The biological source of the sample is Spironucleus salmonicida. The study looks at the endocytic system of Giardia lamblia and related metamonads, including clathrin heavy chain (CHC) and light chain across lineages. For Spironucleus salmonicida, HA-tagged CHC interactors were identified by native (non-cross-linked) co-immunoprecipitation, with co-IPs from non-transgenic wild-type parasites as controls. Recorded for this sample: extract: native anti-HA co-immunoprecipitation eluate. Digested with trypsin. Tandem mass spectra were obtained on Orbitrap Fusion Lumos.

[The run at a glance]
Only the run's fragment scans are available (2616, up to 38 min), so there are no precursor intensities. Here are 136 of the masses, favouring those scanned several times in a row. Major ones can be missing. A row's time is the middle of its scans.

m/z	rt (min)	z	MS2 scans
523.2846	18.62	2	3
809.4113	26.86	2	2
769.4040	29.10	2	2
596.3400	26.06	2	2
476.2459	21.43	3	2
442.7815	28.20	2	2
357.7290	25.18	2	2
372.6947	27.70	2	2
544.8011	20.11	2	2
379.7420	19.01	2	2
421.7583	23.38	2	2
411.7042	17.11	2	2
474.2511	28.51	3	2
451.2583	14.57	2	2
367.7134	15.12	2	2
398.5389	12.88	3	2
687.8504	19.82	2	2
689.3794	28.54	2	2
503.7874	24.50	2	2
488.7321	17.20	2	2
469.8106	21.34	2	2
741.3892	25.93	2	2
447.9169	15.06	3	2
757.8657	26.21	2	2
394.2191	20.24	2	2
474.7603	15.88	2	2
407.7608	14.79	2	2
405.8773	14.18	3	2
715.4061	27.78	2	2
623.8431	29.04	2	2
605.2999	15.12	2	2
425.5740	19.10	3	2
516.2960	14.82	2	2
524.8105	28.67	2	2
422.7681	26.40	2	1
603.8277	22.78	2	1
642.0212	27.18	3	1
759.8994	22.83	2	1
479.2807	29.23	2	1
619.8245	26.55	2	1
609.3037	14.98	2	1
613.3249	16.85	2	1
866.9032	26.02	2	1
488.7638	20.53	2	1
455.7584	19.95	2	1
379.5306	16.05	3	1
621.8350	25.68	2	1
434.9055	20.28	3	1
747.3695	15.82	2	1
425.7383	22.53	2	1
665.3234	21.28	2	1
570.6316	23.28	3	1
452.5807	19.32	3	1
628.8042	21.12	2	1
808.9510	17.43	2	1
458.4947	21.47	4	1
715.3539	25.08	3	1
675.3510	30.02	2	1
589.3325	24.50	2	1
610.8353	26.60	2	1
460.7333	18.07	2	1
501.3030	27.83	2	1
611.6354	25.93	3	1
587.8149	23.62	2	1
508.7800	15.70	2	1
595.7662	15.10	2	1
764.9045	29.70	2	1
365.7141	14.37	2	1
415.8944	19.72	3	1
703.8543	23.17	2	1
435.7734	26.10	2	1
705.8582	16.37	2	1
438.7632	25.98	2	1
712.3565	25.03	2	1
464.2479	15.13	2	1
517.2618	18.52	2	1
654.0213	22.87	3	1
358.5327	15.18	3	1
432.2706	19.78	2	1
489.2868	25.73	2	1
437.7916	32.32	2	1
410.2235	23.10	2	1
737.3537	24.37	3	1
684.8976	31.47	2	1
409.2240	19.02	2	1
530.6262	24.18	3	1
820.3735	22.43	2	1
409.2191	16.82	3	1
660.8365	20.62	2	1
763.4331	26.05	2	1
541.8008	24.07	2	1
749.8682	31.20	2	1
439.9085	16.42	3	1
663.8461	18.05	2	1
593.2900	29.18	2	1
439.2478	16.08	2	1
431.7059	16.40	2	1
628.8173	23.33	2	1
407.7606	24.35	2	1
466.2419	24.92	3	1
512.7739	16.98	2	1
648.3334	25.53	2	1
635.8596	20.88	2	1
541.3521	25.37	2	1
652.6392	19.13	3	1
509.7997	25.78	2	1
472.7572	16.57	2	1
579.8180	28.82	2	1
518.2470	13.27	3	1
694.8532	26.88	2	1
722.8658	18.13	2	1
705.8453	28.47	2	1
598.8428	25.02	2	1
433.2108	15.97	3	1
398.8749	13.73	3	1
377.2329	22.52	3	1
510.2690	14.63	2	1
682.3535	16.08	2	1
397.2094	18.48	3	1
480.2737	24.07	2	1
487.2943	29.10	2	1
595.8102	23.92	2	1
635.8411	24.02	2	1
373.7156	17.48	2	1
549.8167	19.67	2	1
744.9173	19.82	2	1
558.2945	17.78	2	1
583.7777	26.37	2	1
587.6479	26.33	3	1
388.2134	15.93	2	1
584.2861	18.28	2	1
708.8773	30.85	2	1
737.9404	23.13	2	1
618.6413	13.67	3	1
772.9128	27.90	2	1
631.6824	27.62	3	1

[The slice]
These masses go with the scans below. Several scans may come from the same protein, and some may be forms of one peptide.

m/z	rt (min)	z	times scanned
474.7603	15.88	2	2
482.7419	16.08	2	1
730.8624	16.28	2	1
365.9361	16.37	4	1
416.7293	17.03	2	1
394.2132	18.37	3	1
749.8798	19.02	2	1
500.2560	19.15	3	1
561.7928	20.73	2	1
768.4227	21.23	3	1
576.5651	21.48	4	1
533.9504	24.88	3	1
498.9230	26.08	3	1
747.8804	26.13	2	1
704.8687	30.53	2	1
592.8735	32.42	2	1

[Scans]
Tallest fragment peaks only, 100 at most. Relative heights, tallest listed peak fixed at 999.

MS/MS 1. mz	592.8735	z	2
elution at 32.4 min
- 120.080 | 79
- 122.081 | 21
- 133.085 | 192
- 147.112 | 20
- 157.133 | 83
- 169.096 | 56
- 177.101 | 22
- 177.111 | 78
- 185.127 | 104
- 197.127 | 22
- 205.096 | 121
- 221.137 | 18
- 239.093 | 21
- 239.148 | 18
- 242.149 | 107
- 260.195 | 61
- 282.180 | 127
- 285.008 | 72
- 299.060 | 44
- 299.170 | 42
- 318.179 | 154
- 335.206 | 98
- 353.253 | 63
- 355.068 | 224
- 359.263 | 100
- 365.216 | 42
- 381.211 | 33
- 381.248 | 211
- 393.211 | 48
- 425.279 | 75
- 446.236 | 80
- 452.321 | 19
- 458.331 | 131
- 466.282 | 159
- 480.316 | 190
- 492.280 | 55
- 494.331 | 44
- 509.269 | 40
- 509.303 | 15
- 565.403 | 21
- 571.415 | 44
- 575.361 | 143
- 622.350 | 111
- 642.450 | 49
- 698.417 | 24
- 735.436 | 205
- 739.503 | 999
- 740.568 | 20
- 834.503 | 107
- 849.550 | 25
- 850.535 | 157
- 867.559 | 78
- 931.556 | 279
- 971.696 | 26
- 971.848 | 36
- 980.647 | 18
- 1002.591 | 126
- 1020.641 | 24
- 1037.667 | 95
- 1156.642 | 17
Peak assignments:
- 120.080: imm. F
- 147.112: y1
- 177.101: a2
- 205.096: b2
- 260.195: y2
- 282.180: int. PAI
- 299.170: int. GLQ
- 318.179: b3
- 359.263: y3
- 381.248: int. PAIV
- 446.236: b4
- 458.331: y4
- 480.316: int. PAIVV
- 571.415: y5
- 642.450: y6
- 739.503: y7
- 850.535: y8-NH3
- 867.559: y8
- 980.647: y9
- 1020.641: y10-NH3
- 1037.667: y10
Putative IDs:
  FGLQPAIVVLK: confident
Source protein: T-complex protein 1 subunit eta (SS50377_11183, V6LVA0)
Probably mixed in: AIAPVLLQFSK (2+), giving b2 185.127, y3 381.211, y4 509.269, y5 622.350, y6 735.436, y7 834.503, y8 931.556, y9 1002.591

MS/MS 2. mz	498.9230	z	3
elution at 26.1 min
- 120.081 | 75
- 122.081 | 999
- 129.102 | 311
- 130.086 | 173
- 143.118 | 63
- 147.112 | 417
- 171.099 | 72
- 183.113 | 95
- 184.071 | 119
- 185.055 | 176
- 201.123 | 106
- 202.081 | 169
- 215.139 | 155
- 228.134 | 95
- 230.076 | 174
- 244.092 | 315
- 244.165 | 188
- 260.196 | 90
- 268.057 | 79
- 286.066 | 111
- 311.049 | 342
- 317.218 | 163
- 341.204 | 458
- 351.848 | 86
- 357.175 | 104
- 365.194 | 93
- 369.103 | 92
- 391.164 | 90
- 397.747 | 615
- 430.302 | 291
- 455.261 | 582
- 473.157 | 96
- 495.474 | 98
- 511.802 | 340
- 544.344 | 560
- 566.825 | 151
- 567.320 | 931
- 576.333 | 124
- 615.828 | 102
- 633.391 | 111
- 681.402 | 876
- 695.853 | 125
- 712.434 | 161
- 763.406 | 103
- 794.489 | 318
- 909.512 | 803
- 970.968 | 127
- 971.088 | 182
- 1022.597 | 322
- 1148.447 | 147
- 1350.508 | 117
Peak assignments:
- 129.102: y1-H2O
- 130.086: y1-NH3
- 147.112: y1
- 202.081: a2
- 228.134: int. NL
- 230.076: b2
- 244.092: int. DQ
- 260.196: y2
- 317.218: y3
- 341.204: y6²⁺
- 357.175: int. DQL
- 365.194: int. LHN
- 397.747: y7²⁺
- 430.302: y4
- 455.261: y8²⁺
- 473.157: b4
- 511.802: y9²⁺
- 544.344: y5
- 566.825: y10-H2O²⁺
- 567.320: y10-NH3²⁺
- 681.402: y6
- 794.489: y7
- 909.512: y8
- 1022.597: y9
Putative IDs:
  NDDQLDLHNLGIK: confident
Source protein: T-complex protein 1 subunit eta (SS50377_11183, V6LVA0)

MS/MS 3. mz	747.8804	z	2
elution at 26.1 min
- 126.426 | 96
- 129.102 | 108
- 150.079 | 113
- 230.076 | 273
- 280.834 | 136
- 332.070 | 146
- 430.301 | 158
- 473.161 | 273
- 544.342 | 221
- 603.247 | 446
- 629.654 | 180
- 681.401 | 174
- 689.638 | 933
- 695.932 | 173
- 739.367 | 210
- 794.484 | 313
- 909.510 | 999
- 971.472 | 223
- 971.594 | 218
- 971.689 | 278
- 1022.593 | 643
Same neutral mass as scan 2, at another charge and at about the same time. The peaks in common include scan 2's b2, b4, y4, y5, y6, y7, y8 and y9.
Peak assignments:
- 129.102: y1-H2O
- 230.076: b2
- 430.301: y4
- 473.161: b4
- 544.342: y5
- 681.401: y6
- 739.367: parent-NH3²⁺
- 794.484: y7
- 909.510: y8
- 1022.593: y9
Putative IDs:
  NDDQLDLHNLGIK: confident
Source protein: T-complex protein 1 subunit eta (SS50377_11183, V6LVA0)

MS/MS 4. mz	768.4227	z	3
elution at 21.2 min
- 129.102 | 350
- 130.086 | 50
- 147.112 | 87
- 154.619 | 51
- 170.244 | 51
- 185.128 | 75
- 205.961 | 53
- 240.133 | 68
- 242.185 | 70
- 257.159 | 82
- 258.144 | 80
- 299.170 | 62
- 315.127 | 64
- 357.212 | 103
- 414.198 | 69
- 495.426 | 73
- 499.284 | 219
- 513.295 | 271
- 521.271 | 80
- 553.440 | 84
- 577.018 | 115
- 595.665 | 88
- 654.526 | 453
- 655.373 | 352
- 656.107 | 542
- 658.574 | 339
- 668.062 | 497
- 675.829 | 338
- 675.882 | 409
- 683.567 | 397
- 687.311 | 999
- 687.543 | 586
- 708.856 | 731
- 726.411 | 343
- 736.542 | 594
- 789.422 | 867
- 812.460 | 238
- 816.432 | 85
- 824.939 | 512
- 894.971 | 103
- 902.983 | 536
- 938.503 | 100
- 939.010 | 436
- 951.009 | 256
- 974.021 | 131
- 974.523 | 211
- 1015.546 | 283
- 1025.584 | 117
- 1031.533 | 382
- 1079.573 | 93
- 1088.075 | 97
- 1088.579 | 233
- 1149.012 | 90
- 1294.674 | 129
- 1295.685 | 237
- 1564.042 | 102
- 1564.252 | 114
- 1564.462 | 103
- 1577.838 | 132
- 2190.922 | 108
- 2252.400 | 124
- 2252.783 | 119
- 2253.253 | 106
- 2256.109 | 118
Peak assignments:
- 129.102: y1-H2O
- 130.086: y1-NH3
- 147.112: y1
- 242.185: b2
- 257.159: y2-H2O
- 258.144: y2-NH3
- 299.170: int. AAGV
- 315.127: int. DAAG
- 357.212: b3
- 499.284: b5
- 513.295: y10²⁺
- 655.373: b7
- 726.411: b8
- 789.422: y16²⁺
- 812.460: y8
- 816.432: y17-NH3²⁺
- 824.939: y17²⁺
- 902.983: y19²⁺
- 938.503: y20²⁺
- 951.009: b21²⁺
- 974.021: y21²⁺
- 974.523: y21²⁺ isotope
- 1025.584: y10
- 1031.533: y22²⁺
- 1088.075: y23²⁺
- 1088.579: y23²⁺ isotope
- 1294.674: y13
- 1577.838: y16
Putative IDs:
  KLDAAGVAPSVGPDGRPGAALQQK: confident
Source protein: T-complex protein 1 subunit eta (SS50377_11183, V6LVA0)

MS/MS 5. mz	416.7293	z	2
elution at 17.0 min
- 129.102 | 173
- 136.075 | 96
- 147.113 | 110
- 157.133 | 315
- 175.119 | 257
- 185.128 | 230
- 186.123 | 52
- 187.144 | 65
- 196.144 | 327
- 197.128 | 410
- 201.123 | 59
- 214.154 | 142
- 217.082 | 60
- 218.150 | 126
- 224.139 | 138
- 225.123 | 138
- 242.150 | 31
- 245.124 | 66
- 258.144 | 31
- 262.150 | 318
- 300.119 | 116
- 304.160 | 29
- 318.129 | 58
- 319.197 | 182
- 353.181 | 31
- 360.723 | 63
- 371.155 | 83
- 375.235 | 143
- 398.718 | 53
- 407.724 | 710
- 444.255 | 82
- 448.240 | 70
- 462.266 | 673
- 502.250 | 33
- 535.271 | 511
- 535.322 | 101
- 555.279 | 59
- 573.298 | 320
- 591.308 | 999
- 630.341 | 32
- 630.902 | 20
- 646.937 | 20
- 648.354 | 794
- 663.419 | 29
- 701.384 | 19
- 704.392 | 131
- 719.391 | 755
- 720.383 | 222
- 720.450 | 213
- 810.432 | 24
Peak assignments:
- 175.119: y1
- 201.123: int. SL
- 214.154: a2
- 217.082: int. ES
- 224.139: b2-H2O
- 225.123: b2-NH3
- 242.150: b2
- 245.124: y2-NH3
- 262.150: y2
- 353.181: b3-H2O
- 375.235: y3
- 407.724: parent-H2O²⁺
- 444.255: y4-H2O
- 462.266: y4
- 573.298: y5-H2O
- 591.308: y5
- 704.392: y6
Putative IDs:
  QLESLSR: confident
Source protein: DNA helicase (SS50377_11211, V6M5F7)

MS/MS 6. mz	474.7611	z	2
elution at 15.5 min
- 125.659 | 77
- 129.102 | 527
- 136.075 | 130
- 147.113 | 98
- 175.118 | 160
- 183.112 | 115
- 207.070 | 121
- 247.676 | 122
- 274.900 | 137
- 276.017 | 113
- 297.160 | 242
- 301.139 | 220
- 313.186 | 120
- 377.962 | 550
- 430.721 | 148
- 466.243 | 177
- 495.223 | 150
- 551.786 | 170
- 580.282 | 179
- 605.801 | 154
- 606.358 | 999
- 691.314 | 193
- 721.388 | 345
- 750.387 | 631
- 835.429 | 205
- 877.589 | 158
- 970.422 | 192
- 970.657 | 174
Peak assignments:
- 129.102: y1-H2O
- 147.113: y1
- 313.186: int. PSK
- 466.243: parent-NH3²⁺
- 606.358: y5
- 721.388: y6
- 835.429: y7
Putative IDs:
  LNDPSKFK: fairly confident
Source protein: T-complex protein 1 subunit eta (SS50377_11183, V6LVA0)

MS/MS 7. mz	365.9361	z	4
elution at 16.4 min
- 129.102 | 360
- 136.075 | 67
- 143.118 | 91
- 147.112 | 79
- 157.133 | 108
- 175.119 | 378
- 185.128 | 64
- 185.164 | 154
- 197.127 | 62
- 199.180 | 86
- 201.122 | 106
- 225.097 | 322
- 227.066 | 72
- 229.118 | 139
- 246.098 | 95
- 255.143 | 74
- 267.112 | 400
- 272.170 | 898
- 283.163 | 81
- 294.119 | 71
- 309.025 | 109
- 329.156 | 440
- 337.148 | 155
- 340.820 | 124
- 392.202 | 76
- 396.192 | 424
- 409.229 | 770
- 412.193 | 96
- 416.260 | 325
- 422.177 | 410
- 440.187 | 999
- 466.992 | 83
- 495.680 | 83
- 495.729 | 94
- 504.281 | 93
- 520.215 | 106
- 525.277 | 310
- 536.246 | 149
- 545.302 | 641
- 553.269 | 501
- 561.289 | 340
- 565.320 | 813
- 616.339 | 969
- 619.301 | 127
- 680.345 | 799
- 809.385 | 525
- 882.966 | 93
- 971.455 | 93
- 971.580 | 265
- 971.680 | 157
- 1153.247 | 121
Peak assignments:
- 175.119: y1
- 201.122: int. VE-CO
- 225.097: b2
- 229.118: int. VE
- 255.143: y2-NH3
- 272.170: y2
- 283.163: y5²⁺
- 294.119: b3-H2O
- 392.202: y3-NH3
- 396.192: y7-H2O²⁺
- 409.229: y3
- 412.193: a4
- 422.177: b4-H2O
- 440.187: b4
- 525.277: a5
- 536.246: b5-NH3
- 553.269: b5
- 565.320: y5
- 680.345: y6
- 809.385: y7
Putative IDs:
  HSSQLVEDGVHPR: confident
Source protein: T-complex protein 1 subunit eta (SS50377_11183, V6LVA0)

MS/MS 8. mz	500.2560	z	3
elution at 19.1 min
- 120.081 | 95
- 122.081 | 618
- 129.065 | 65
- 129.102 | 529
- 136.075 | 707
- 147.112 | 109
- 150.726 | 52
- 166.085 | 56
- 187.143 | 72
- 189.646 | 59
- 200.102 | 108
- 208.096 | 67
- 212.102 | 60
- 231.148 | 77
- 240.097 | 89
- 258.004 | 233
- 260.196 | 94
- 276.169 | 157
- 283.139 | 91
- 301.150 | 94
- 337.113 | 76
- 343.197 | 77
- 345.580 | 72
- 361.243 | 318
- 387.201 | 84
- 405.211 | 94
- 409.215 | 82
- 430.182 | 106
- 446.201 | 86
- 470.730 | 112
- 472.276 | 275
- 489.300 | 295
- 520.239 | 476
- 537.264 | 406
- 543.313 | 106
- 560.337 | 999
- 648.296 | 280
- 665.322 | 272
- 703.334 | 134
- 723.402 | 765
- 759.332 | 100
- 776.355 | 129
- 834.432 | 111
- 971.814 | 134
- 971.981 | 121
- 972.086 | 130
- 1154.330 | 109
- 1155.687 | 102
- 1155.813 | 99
Peak assignments:
- 120.081: imm. F
- 129.102: y1-H2O
- 136.075: imm. Y
- 147.112: y1
- 200.102: int. AQ
- 260.196: y2
- 276.169: b2
- 283.139: int. AQT-H2O
- 301.150: int. AQT
- 343.197: int. QTL
- 361.243: y3
- 387.201: b3-H2O
- 405.211: b3
- 472.276: y4-NH3
- 489.300: y4
- 520.239: b4
- 543.313: y5-NH3
- 560.337: y5
- 648.296: b5
- 723.402: y6
- 759.332: b6-NH3
- 776.355: b6
- 834.432: y7-NH3
Putative IDs:
  KFEDQQYAQTLK: confident
Source protein: T-complex protein 1 subunit eta (SS50377_11183, V6LVA0)

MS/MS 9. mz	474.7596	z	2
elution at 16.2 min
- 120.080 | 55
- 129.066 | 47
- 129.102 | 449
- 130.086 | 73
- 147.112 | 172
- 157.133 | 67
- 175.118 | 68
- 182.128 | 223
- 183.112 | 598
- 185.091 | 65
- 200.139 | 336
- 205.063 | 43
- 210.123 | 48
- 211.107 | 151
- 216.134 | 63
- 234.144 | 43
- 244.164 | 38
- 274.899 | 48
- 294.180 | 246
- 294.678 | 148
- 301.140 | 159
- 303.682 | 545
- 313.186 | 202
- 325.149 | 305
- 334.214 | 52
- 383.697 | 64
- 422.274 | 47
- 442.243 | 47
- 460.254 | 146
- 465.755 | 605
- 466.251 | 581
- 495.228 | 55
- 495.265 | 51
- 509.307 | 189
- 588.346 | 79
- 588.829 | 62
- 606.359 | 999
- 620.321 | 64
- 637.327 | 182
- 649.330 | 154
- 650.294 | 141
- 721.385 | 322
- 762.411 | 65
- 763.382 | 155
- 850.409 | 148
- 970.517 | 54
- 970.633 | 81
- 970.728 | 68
Same precursor as scan 6. The peaks in common include that scan's y1, y5 and y6.
Peak assignments:
- 120.080: imm. F
- 129.102: y1-H2O
- 130.086: y1-NH3
- 147.112: y1
- 185.091: int. PS
- 200.139: a2
- 210.123: b2-H2O
- 211.107: b2-NH3
- 216.134: int. SK
- 294.180: y2
- 294.678: y5-H2O²⁺
- 303.682: y5²⁺
- 313.186: int. PSK
- 325.149: b3-H2O
- 422.274: y3
- 460.254: int. PSKF
- 465.755: parent-H2O²⁺
- 466.251: parent-NH3²⁺
- 509.307: y4
- 588.346: y5-H2O
- 606.359: y5
- 637.327: b6-H2O
- 721.385: y6
Putative IDs:
  LNDPSKFK: confident
Source protein: T-complex protein 1 subunit eta (SS50377_11183, V6LVA0)

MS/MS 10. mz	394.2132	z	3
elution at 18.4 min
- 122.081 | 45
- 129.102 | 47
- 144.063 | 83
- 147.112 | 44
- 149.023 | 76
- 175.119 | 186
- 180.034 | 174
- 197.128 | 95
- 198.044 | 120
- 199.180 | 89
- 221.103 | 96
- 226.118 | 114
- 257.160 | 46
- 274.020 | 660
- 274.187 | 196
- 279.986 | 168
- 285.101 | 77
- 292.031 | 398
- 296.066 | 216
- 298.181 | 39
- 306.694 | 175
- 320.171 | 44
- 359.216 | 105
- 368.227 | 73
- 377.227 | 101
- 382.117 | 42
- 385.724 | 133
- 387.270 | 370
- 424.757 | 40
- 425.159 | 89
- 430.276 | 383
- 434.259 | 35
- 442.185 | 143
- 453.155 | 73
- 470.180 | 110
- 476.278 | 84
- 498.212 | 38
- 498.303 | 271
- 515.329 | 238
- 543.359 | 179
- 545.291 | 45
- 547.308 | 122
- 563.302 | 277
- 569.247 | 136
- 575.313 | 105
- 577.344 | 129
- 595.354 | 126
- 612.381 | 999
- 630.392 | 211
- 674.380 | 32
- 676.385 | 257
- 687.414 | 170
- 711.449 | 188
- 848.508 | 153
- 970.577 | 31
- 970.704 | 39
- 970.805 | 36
Peak assignments:
- 175.119: y1
- 257.160: y2-NH3
- 274.187: y2
- 298.181: y5-NH3²⁺
- 306.694: y5²⁺
- 387.270: y3
- 424.757: y7²⁺
- 442.185: a4
- 453.155: b4-NH3
- 470.180: b4
- 498.212: int. NM(ox)HV
- 498.303: y4-NH3
- 515.329: y4
- 569.247: b5
- 595.354: y5-NH3
- 612.381: y5
- 711.449: y6
- 848.508: y7
Putative IDs:
  ANM(ox)HVPQIVR: confident
Source protein: DNA helicase (SS50377_11211, V6M5F7)

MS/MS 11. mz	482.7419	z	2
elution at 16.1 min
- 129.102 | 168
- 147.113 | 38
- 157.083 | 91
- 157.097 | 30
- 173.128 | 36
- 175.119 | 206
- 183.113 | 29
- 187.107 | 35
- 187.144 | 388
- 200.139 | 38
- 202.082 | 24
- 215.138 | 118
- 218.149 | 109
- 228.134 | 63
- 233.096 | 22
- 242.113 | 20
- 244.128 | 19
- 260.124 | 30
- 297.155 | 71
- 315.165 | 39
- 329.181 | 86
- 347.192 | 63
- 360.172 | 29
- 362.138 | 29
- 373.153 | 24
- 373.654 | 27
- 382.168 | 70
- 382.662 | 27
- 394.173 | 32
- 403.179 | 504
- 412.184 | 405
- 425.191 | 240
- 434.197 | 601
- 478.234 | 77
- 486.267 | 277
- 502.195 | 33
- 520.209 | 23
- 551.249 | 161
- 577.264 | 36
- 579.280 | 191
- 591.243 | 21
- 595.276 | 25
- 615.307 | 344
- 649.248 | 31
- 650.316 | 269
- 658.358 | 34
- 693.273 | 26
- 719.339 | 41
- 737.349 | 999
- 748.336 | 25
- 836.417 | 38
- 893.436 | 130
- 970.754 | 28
Peak assignments:
- 129.102: y1-H2O
- 147.113: y1
- 200.139: a3
- 218.149: y2
- 228.134: b3
- 242.113: int. SAT-H2O
- 244.128: int. GVS
- 260.124: int. SAT
- 297.155: b4-H2O
- 315.165: b4
- 329.181: y3-H2O
- 347.192: y3
- 360.172: y7-H2O²⁺
- 362.138: int. TME
- 478.234: y4
- 579.280: y5
- 650.316: y6
- 719.339: y7-H2O
- 737.349: y7
- 836.417: y8
- 893.436: y9
Putative IDs:
  AGVSATMEAK: confident
Source protein: DNA helicase (SS50377_11211, V6M5F7)

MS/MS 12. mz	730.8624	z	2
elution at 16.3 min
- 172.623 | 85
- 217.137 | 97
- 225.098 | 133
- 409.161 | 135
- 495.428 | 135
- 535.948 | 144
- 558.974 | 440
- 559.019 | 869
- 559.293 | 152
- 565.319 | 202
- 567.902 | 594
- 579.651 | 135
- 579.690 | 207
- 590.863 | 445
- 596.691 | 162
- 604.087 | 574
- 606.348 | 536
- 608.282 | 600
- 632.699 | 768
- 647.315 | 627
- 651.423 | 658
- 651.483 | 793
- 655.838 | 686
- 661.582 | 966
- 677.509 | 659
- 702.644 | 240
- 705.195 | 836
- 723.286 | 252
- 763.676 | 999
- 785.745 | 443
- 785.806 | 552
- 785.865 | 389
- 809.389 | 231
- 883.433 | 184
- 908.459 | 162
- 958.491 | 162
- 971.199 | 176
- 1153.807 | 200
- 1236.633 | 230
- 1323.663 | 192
The same neutral mass as scan 7, at another charge and at about the same time. Shared peaks include that scan's b2, y5 and y7.
Peak assignments:
- 225.098: b2
- 565.319: y5
- 809.389: y7
- 908.459: y8
- 1236.633: y11
- 1323.663: y12
Putative IDs:
  HSSQLVEDGVHPR: fairly confident
Source protein: T-complex protein 1 subunit eta (SS50377_11183, V6LVA0)

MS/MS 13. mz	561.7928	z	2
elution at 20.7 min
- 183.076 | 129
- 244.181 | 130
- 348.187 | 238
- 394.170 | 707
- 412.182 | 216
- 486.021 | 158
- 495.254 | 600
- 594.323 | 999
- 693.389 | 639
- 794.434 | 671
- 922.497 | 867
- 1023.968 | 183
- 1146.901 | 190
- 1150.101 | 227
Peak assignments:
- 183.076: b2-H2O
- 348.187: y3
- 412.182: b5-H2O
- 495.254: y4
- 594.323: y5
- 693.389: y6
- 794.434: y7
- 922.497: y9
Putative IDs:
  EAGATVVFSNK: confident
Source protein: T-complex protein 1 subunit eta (SS50377_11183, V6LVA0)

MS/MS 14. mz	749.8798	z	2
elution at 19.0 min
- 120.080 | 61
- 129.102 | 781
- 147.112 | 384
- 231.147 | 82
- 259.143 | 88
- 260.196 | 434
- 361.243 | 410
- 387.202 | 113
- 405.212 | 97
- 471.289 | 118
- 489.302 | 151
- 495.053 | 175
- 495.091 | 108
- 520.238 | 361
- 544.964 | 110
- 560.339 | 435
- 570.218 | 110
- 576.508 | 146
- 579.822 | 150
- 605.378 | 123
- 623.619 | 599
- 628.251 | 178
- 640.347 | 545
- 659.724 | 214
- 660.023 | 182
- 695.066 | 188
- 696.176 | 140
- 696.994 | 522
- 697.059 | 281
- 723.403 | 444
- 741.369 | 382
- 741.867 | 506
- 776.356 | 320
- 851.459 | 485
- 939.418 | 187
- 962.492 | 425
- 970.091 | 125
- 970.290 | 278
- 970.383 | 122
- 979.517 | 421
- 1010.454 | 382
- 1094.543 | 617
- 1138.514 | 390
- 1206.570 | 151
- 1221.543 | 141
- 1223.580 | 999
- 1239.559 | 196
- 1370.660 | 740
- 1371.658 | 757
The same neutral mass as scan 8, in a different charge state and at about the same time. Recurring here: that scan's b4, b6, y1, y2, y3, y4, y5 and y6.
Peak assignments:
- 120.080: imm. F
- 129.102: y1-H2O
- 147.112: y1
- 259.143: b2-NH3
- 260.196: y2
- 361.243: y3
- 387.202: b3-H2O
- 405.212: b3
- 471.289: y4-H2O
- 489.302: y4
- 520.238: b4
- 560.339: y5
- 723.403: y6
- 741.369: parent-NH3²⁺
- 741.867: parent-NH3²⁺ isotope
- 776.356: b6
- 851.459: y7
- 939.418: b7
- 962.492: y8-NH3
- 979.517: y8
- 1010.454: b8
- 1094.543: y9
- 1138.514: b9
- 1206.570: y10-NH3
- 1221.543: b10-H2O
- 1223.580: y10
- 1239.559: b10
- 1370.660: y11
- 1371.658: y11 isotope
Putative IDs:
  KFEDQQYAQTLK: confident
Source protein: T-complex protein 1 subunit eta (SS50377_11183, V6LVA0)

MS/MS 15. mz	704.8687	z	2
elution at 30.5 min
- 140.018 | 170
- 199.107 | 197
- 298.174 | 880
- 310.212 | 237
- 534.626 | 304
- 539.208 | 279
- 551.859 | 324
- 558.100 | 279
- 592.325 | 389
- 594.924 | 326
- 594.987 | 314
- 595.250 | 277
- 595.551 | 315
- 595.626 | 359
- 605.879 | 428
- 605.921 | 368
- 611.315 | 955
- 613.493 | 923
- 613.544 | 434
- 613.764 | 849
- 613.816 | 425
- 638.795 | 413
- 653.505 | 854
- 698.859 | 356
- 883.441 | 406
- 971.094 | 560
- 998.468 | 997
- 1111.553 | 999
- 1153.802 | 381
Peak assignments:
- 199.107: b2
- 298.174: b3
- 310.212: int. PVL
- 611.315: y5
- 998.468: y9
- 1111.553: y10
Putative IDs:
  TPVLAAMNPYFGK: fairly confident
Source protein: DNA helicase (SS50377_11211, V6M5F7)

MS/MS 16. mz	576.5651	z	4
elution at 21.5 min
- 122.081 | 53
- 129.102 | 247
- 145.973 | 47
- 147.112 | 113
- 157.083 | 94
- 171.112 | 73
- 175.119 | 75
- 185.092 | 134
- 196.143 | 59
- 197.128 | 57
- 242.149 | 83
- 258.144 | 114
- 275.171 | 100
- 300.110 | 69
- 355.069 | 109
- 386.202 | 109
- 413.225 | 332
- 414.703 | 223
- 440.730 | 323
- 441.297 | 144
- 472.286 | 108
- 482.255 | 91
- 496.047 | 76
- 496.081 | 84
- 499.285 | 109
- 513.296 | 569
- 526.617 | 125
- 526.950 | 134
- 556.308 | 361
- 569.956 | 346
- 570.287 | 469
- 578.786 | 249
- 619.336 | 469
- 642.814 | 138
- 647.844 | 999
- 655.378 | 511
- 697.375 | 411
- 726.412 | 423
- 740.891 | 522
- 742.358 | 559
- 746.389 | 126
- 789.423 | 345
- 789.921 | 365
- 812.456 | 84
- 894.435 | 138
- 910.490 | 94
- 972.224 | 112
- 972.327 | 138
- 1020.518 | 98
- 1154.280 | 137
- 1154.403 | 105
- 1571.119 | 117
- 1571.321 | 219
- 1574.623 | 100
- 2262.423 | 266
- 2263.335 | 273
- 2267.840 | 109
Same neutral mass as scan 4, at another charge and at about the same time. Shared peaks include scan 4's b5, b7, b8, y1, y8, y10²⁺ and y16²⁺.
Peak assignments:
- 129.102: y1-H2O
- 147.112: y1
- 171.112: int. VA
- 185.092: int. PS
- 242.149: int. LQ
- 258.144: y2-NH3
- 275.171: y2
- 386.202: y3-NH3
- 413.225: y12³⁺
- 482.255: b5-NH3
- 499.285: b5
- 513.296: y10²⁺
- 526.617: y16³⁺
- 526.950: y16³⁺ isotope
- 556.308: b6
- 619.336: y12²⁺
- 647.844: y13²⁺
- 655.378: b7
- 697.375: y14²⁺
- 726.412: b8
- 740.891: y15²⁺
- 746.389: b16²⁺
- 789.423: y16²⁺
- 789.921: y16²⁺ isotope
- 812.456: y8
- 910.490: b10
Putative IDs:
  KLDAAGVAPSVGPDGRPGAALQQK: confident
Source protein: T-complex protein 1 subunit eta (SS50377_11183, V6LVA0)

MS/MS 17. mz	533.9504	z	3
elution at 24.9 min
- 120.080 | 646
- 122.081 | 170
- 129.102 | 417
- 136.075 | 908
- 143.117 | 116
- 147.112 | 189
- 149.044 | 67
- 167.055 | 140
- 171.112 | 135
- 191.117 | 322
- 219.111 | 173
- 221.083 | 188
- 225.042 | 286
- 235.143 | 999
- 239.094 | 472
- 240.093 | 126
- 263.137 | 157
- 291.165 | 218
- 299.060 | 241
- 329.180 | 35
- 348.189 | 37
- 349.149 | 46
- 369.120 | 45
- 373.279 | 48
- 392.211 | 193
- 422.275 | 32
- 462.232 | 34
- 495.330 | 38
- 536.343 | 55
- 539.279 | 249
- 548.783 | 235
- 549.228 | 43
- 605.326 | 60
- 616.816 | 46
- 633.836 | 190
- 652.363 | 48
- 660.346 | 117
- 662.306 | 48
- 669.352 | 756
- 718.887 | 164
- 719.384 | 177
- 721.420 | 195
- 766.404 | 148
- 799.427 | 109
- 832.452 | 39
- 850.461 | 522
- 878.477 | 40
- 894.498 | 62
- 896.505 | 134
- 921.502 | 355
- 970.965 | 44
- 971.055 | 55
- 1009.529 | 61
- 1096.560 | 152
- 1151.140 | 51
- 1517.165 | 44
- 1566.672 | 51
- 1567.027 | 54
Peak assignments:
- 120.080: imm. F
- 129.102: y1-H2O
- 136.075: imm. Y
- 143.117: int. VA-CO
- 147.112: y1
- 171.112: int. VA
- 235.143: a2
- 263.137: b2
- 291.165: y3
- 329.180: int. AGLS
- 392.211: y4
- 539.279: y5
- 548.783: y10²⁺
- 605.326: y11²⁺
- 633.836: y12²⁺
- 652.363: y6
- 660.346: y13-H2O²⁺
- 669.352: y13²⁺
- 718.887: y14²⁺
- 719.384: y14²⁺ isotope
- 766.404: y7
- 894.498: y8
- 1009.529: y9
- 1096.560: y10
Putative IDs:
  YVAGLSDKNIFTSGK: confident
Source protein: DNA helicase (SS50377_11211, V6M5F7)

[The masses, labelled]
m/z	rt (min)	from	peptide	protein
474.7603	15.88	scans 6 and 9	LNDPSKFK	T-complex protein 1 subunit eta (V6LVA0)
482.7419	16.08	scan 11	AGVSATMEAK	DNA helicase (V6M5F7)
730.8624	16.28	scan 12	HSSQLVEDGVHPR	T-complex protein 1 subunit eta (V6LVA0)
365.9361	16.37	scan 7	HSSQLVEDGVHPR	T-complex protein 1 subunit eta (V6LVA0)
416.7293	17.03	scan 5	QLESLSR	DNA helicase (V6M5F7)
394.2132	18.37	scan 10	ANM(ox)HVPQIVR	DNA helicase (V6M5F7)
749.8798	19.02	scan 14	KFEDQQYAQTLK	T-complex protein 1 subunit eta (V6LVA0)
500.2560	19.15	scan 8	KFEDQQYAQTLK	T-complex protein 1 subunit eta (V6LVA0)
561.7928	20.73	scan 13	EAGATVVFSNK	T-complex protein 1 subunit eta (V6LVA0)
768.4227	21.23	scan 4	KLDAAGVAPSVGPDGRPGAALQQK	T-complex protein 1 subunit eta (V6LVA0)
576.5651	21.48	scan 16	KLDAAGVAPSVGPDGRPGAALQQK	T-complex protein 1 subunit eta (V6LVA0)
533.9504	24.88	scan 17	YVAGLSDKNIFTSGK	DNA helicase (V6M5F7)
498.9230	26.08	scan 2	NDDQLDLHNLGIK	T-complex protein 1 subunit eta (V6LVA0)
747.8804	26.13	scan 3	NDDQLDLHNLGIK	T-complex protein 1 subunit eta (V6LVA0)
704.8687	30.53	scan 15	TPVLAAMNPYFGK	DNA helicase (V6M5F7)
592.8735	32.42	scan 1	FGLQPAIVVLK	T-complex protein 1 subunit eta (V6LVA0)

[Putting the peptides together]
- Scans 1, 2, 3, 4, 6, 7, 8, 9, 12, 13, 14 and 16: 7 peptides of T-complex protein 1 subunit eta (SS50377_11183, V6LVA0). These scans cover residues 6-16, 112-124, 147-158, 191-203, 262-269, 288-298 and 553-576 of its 585 residues.
- Scans 5, 10, 11, 15 and 17: 5 peptides of DNA helicase (SS50377_11211, V6M5F7). These scans cover residues 134-143, 414-428, 493-515 and 625-631 of its 793 residues.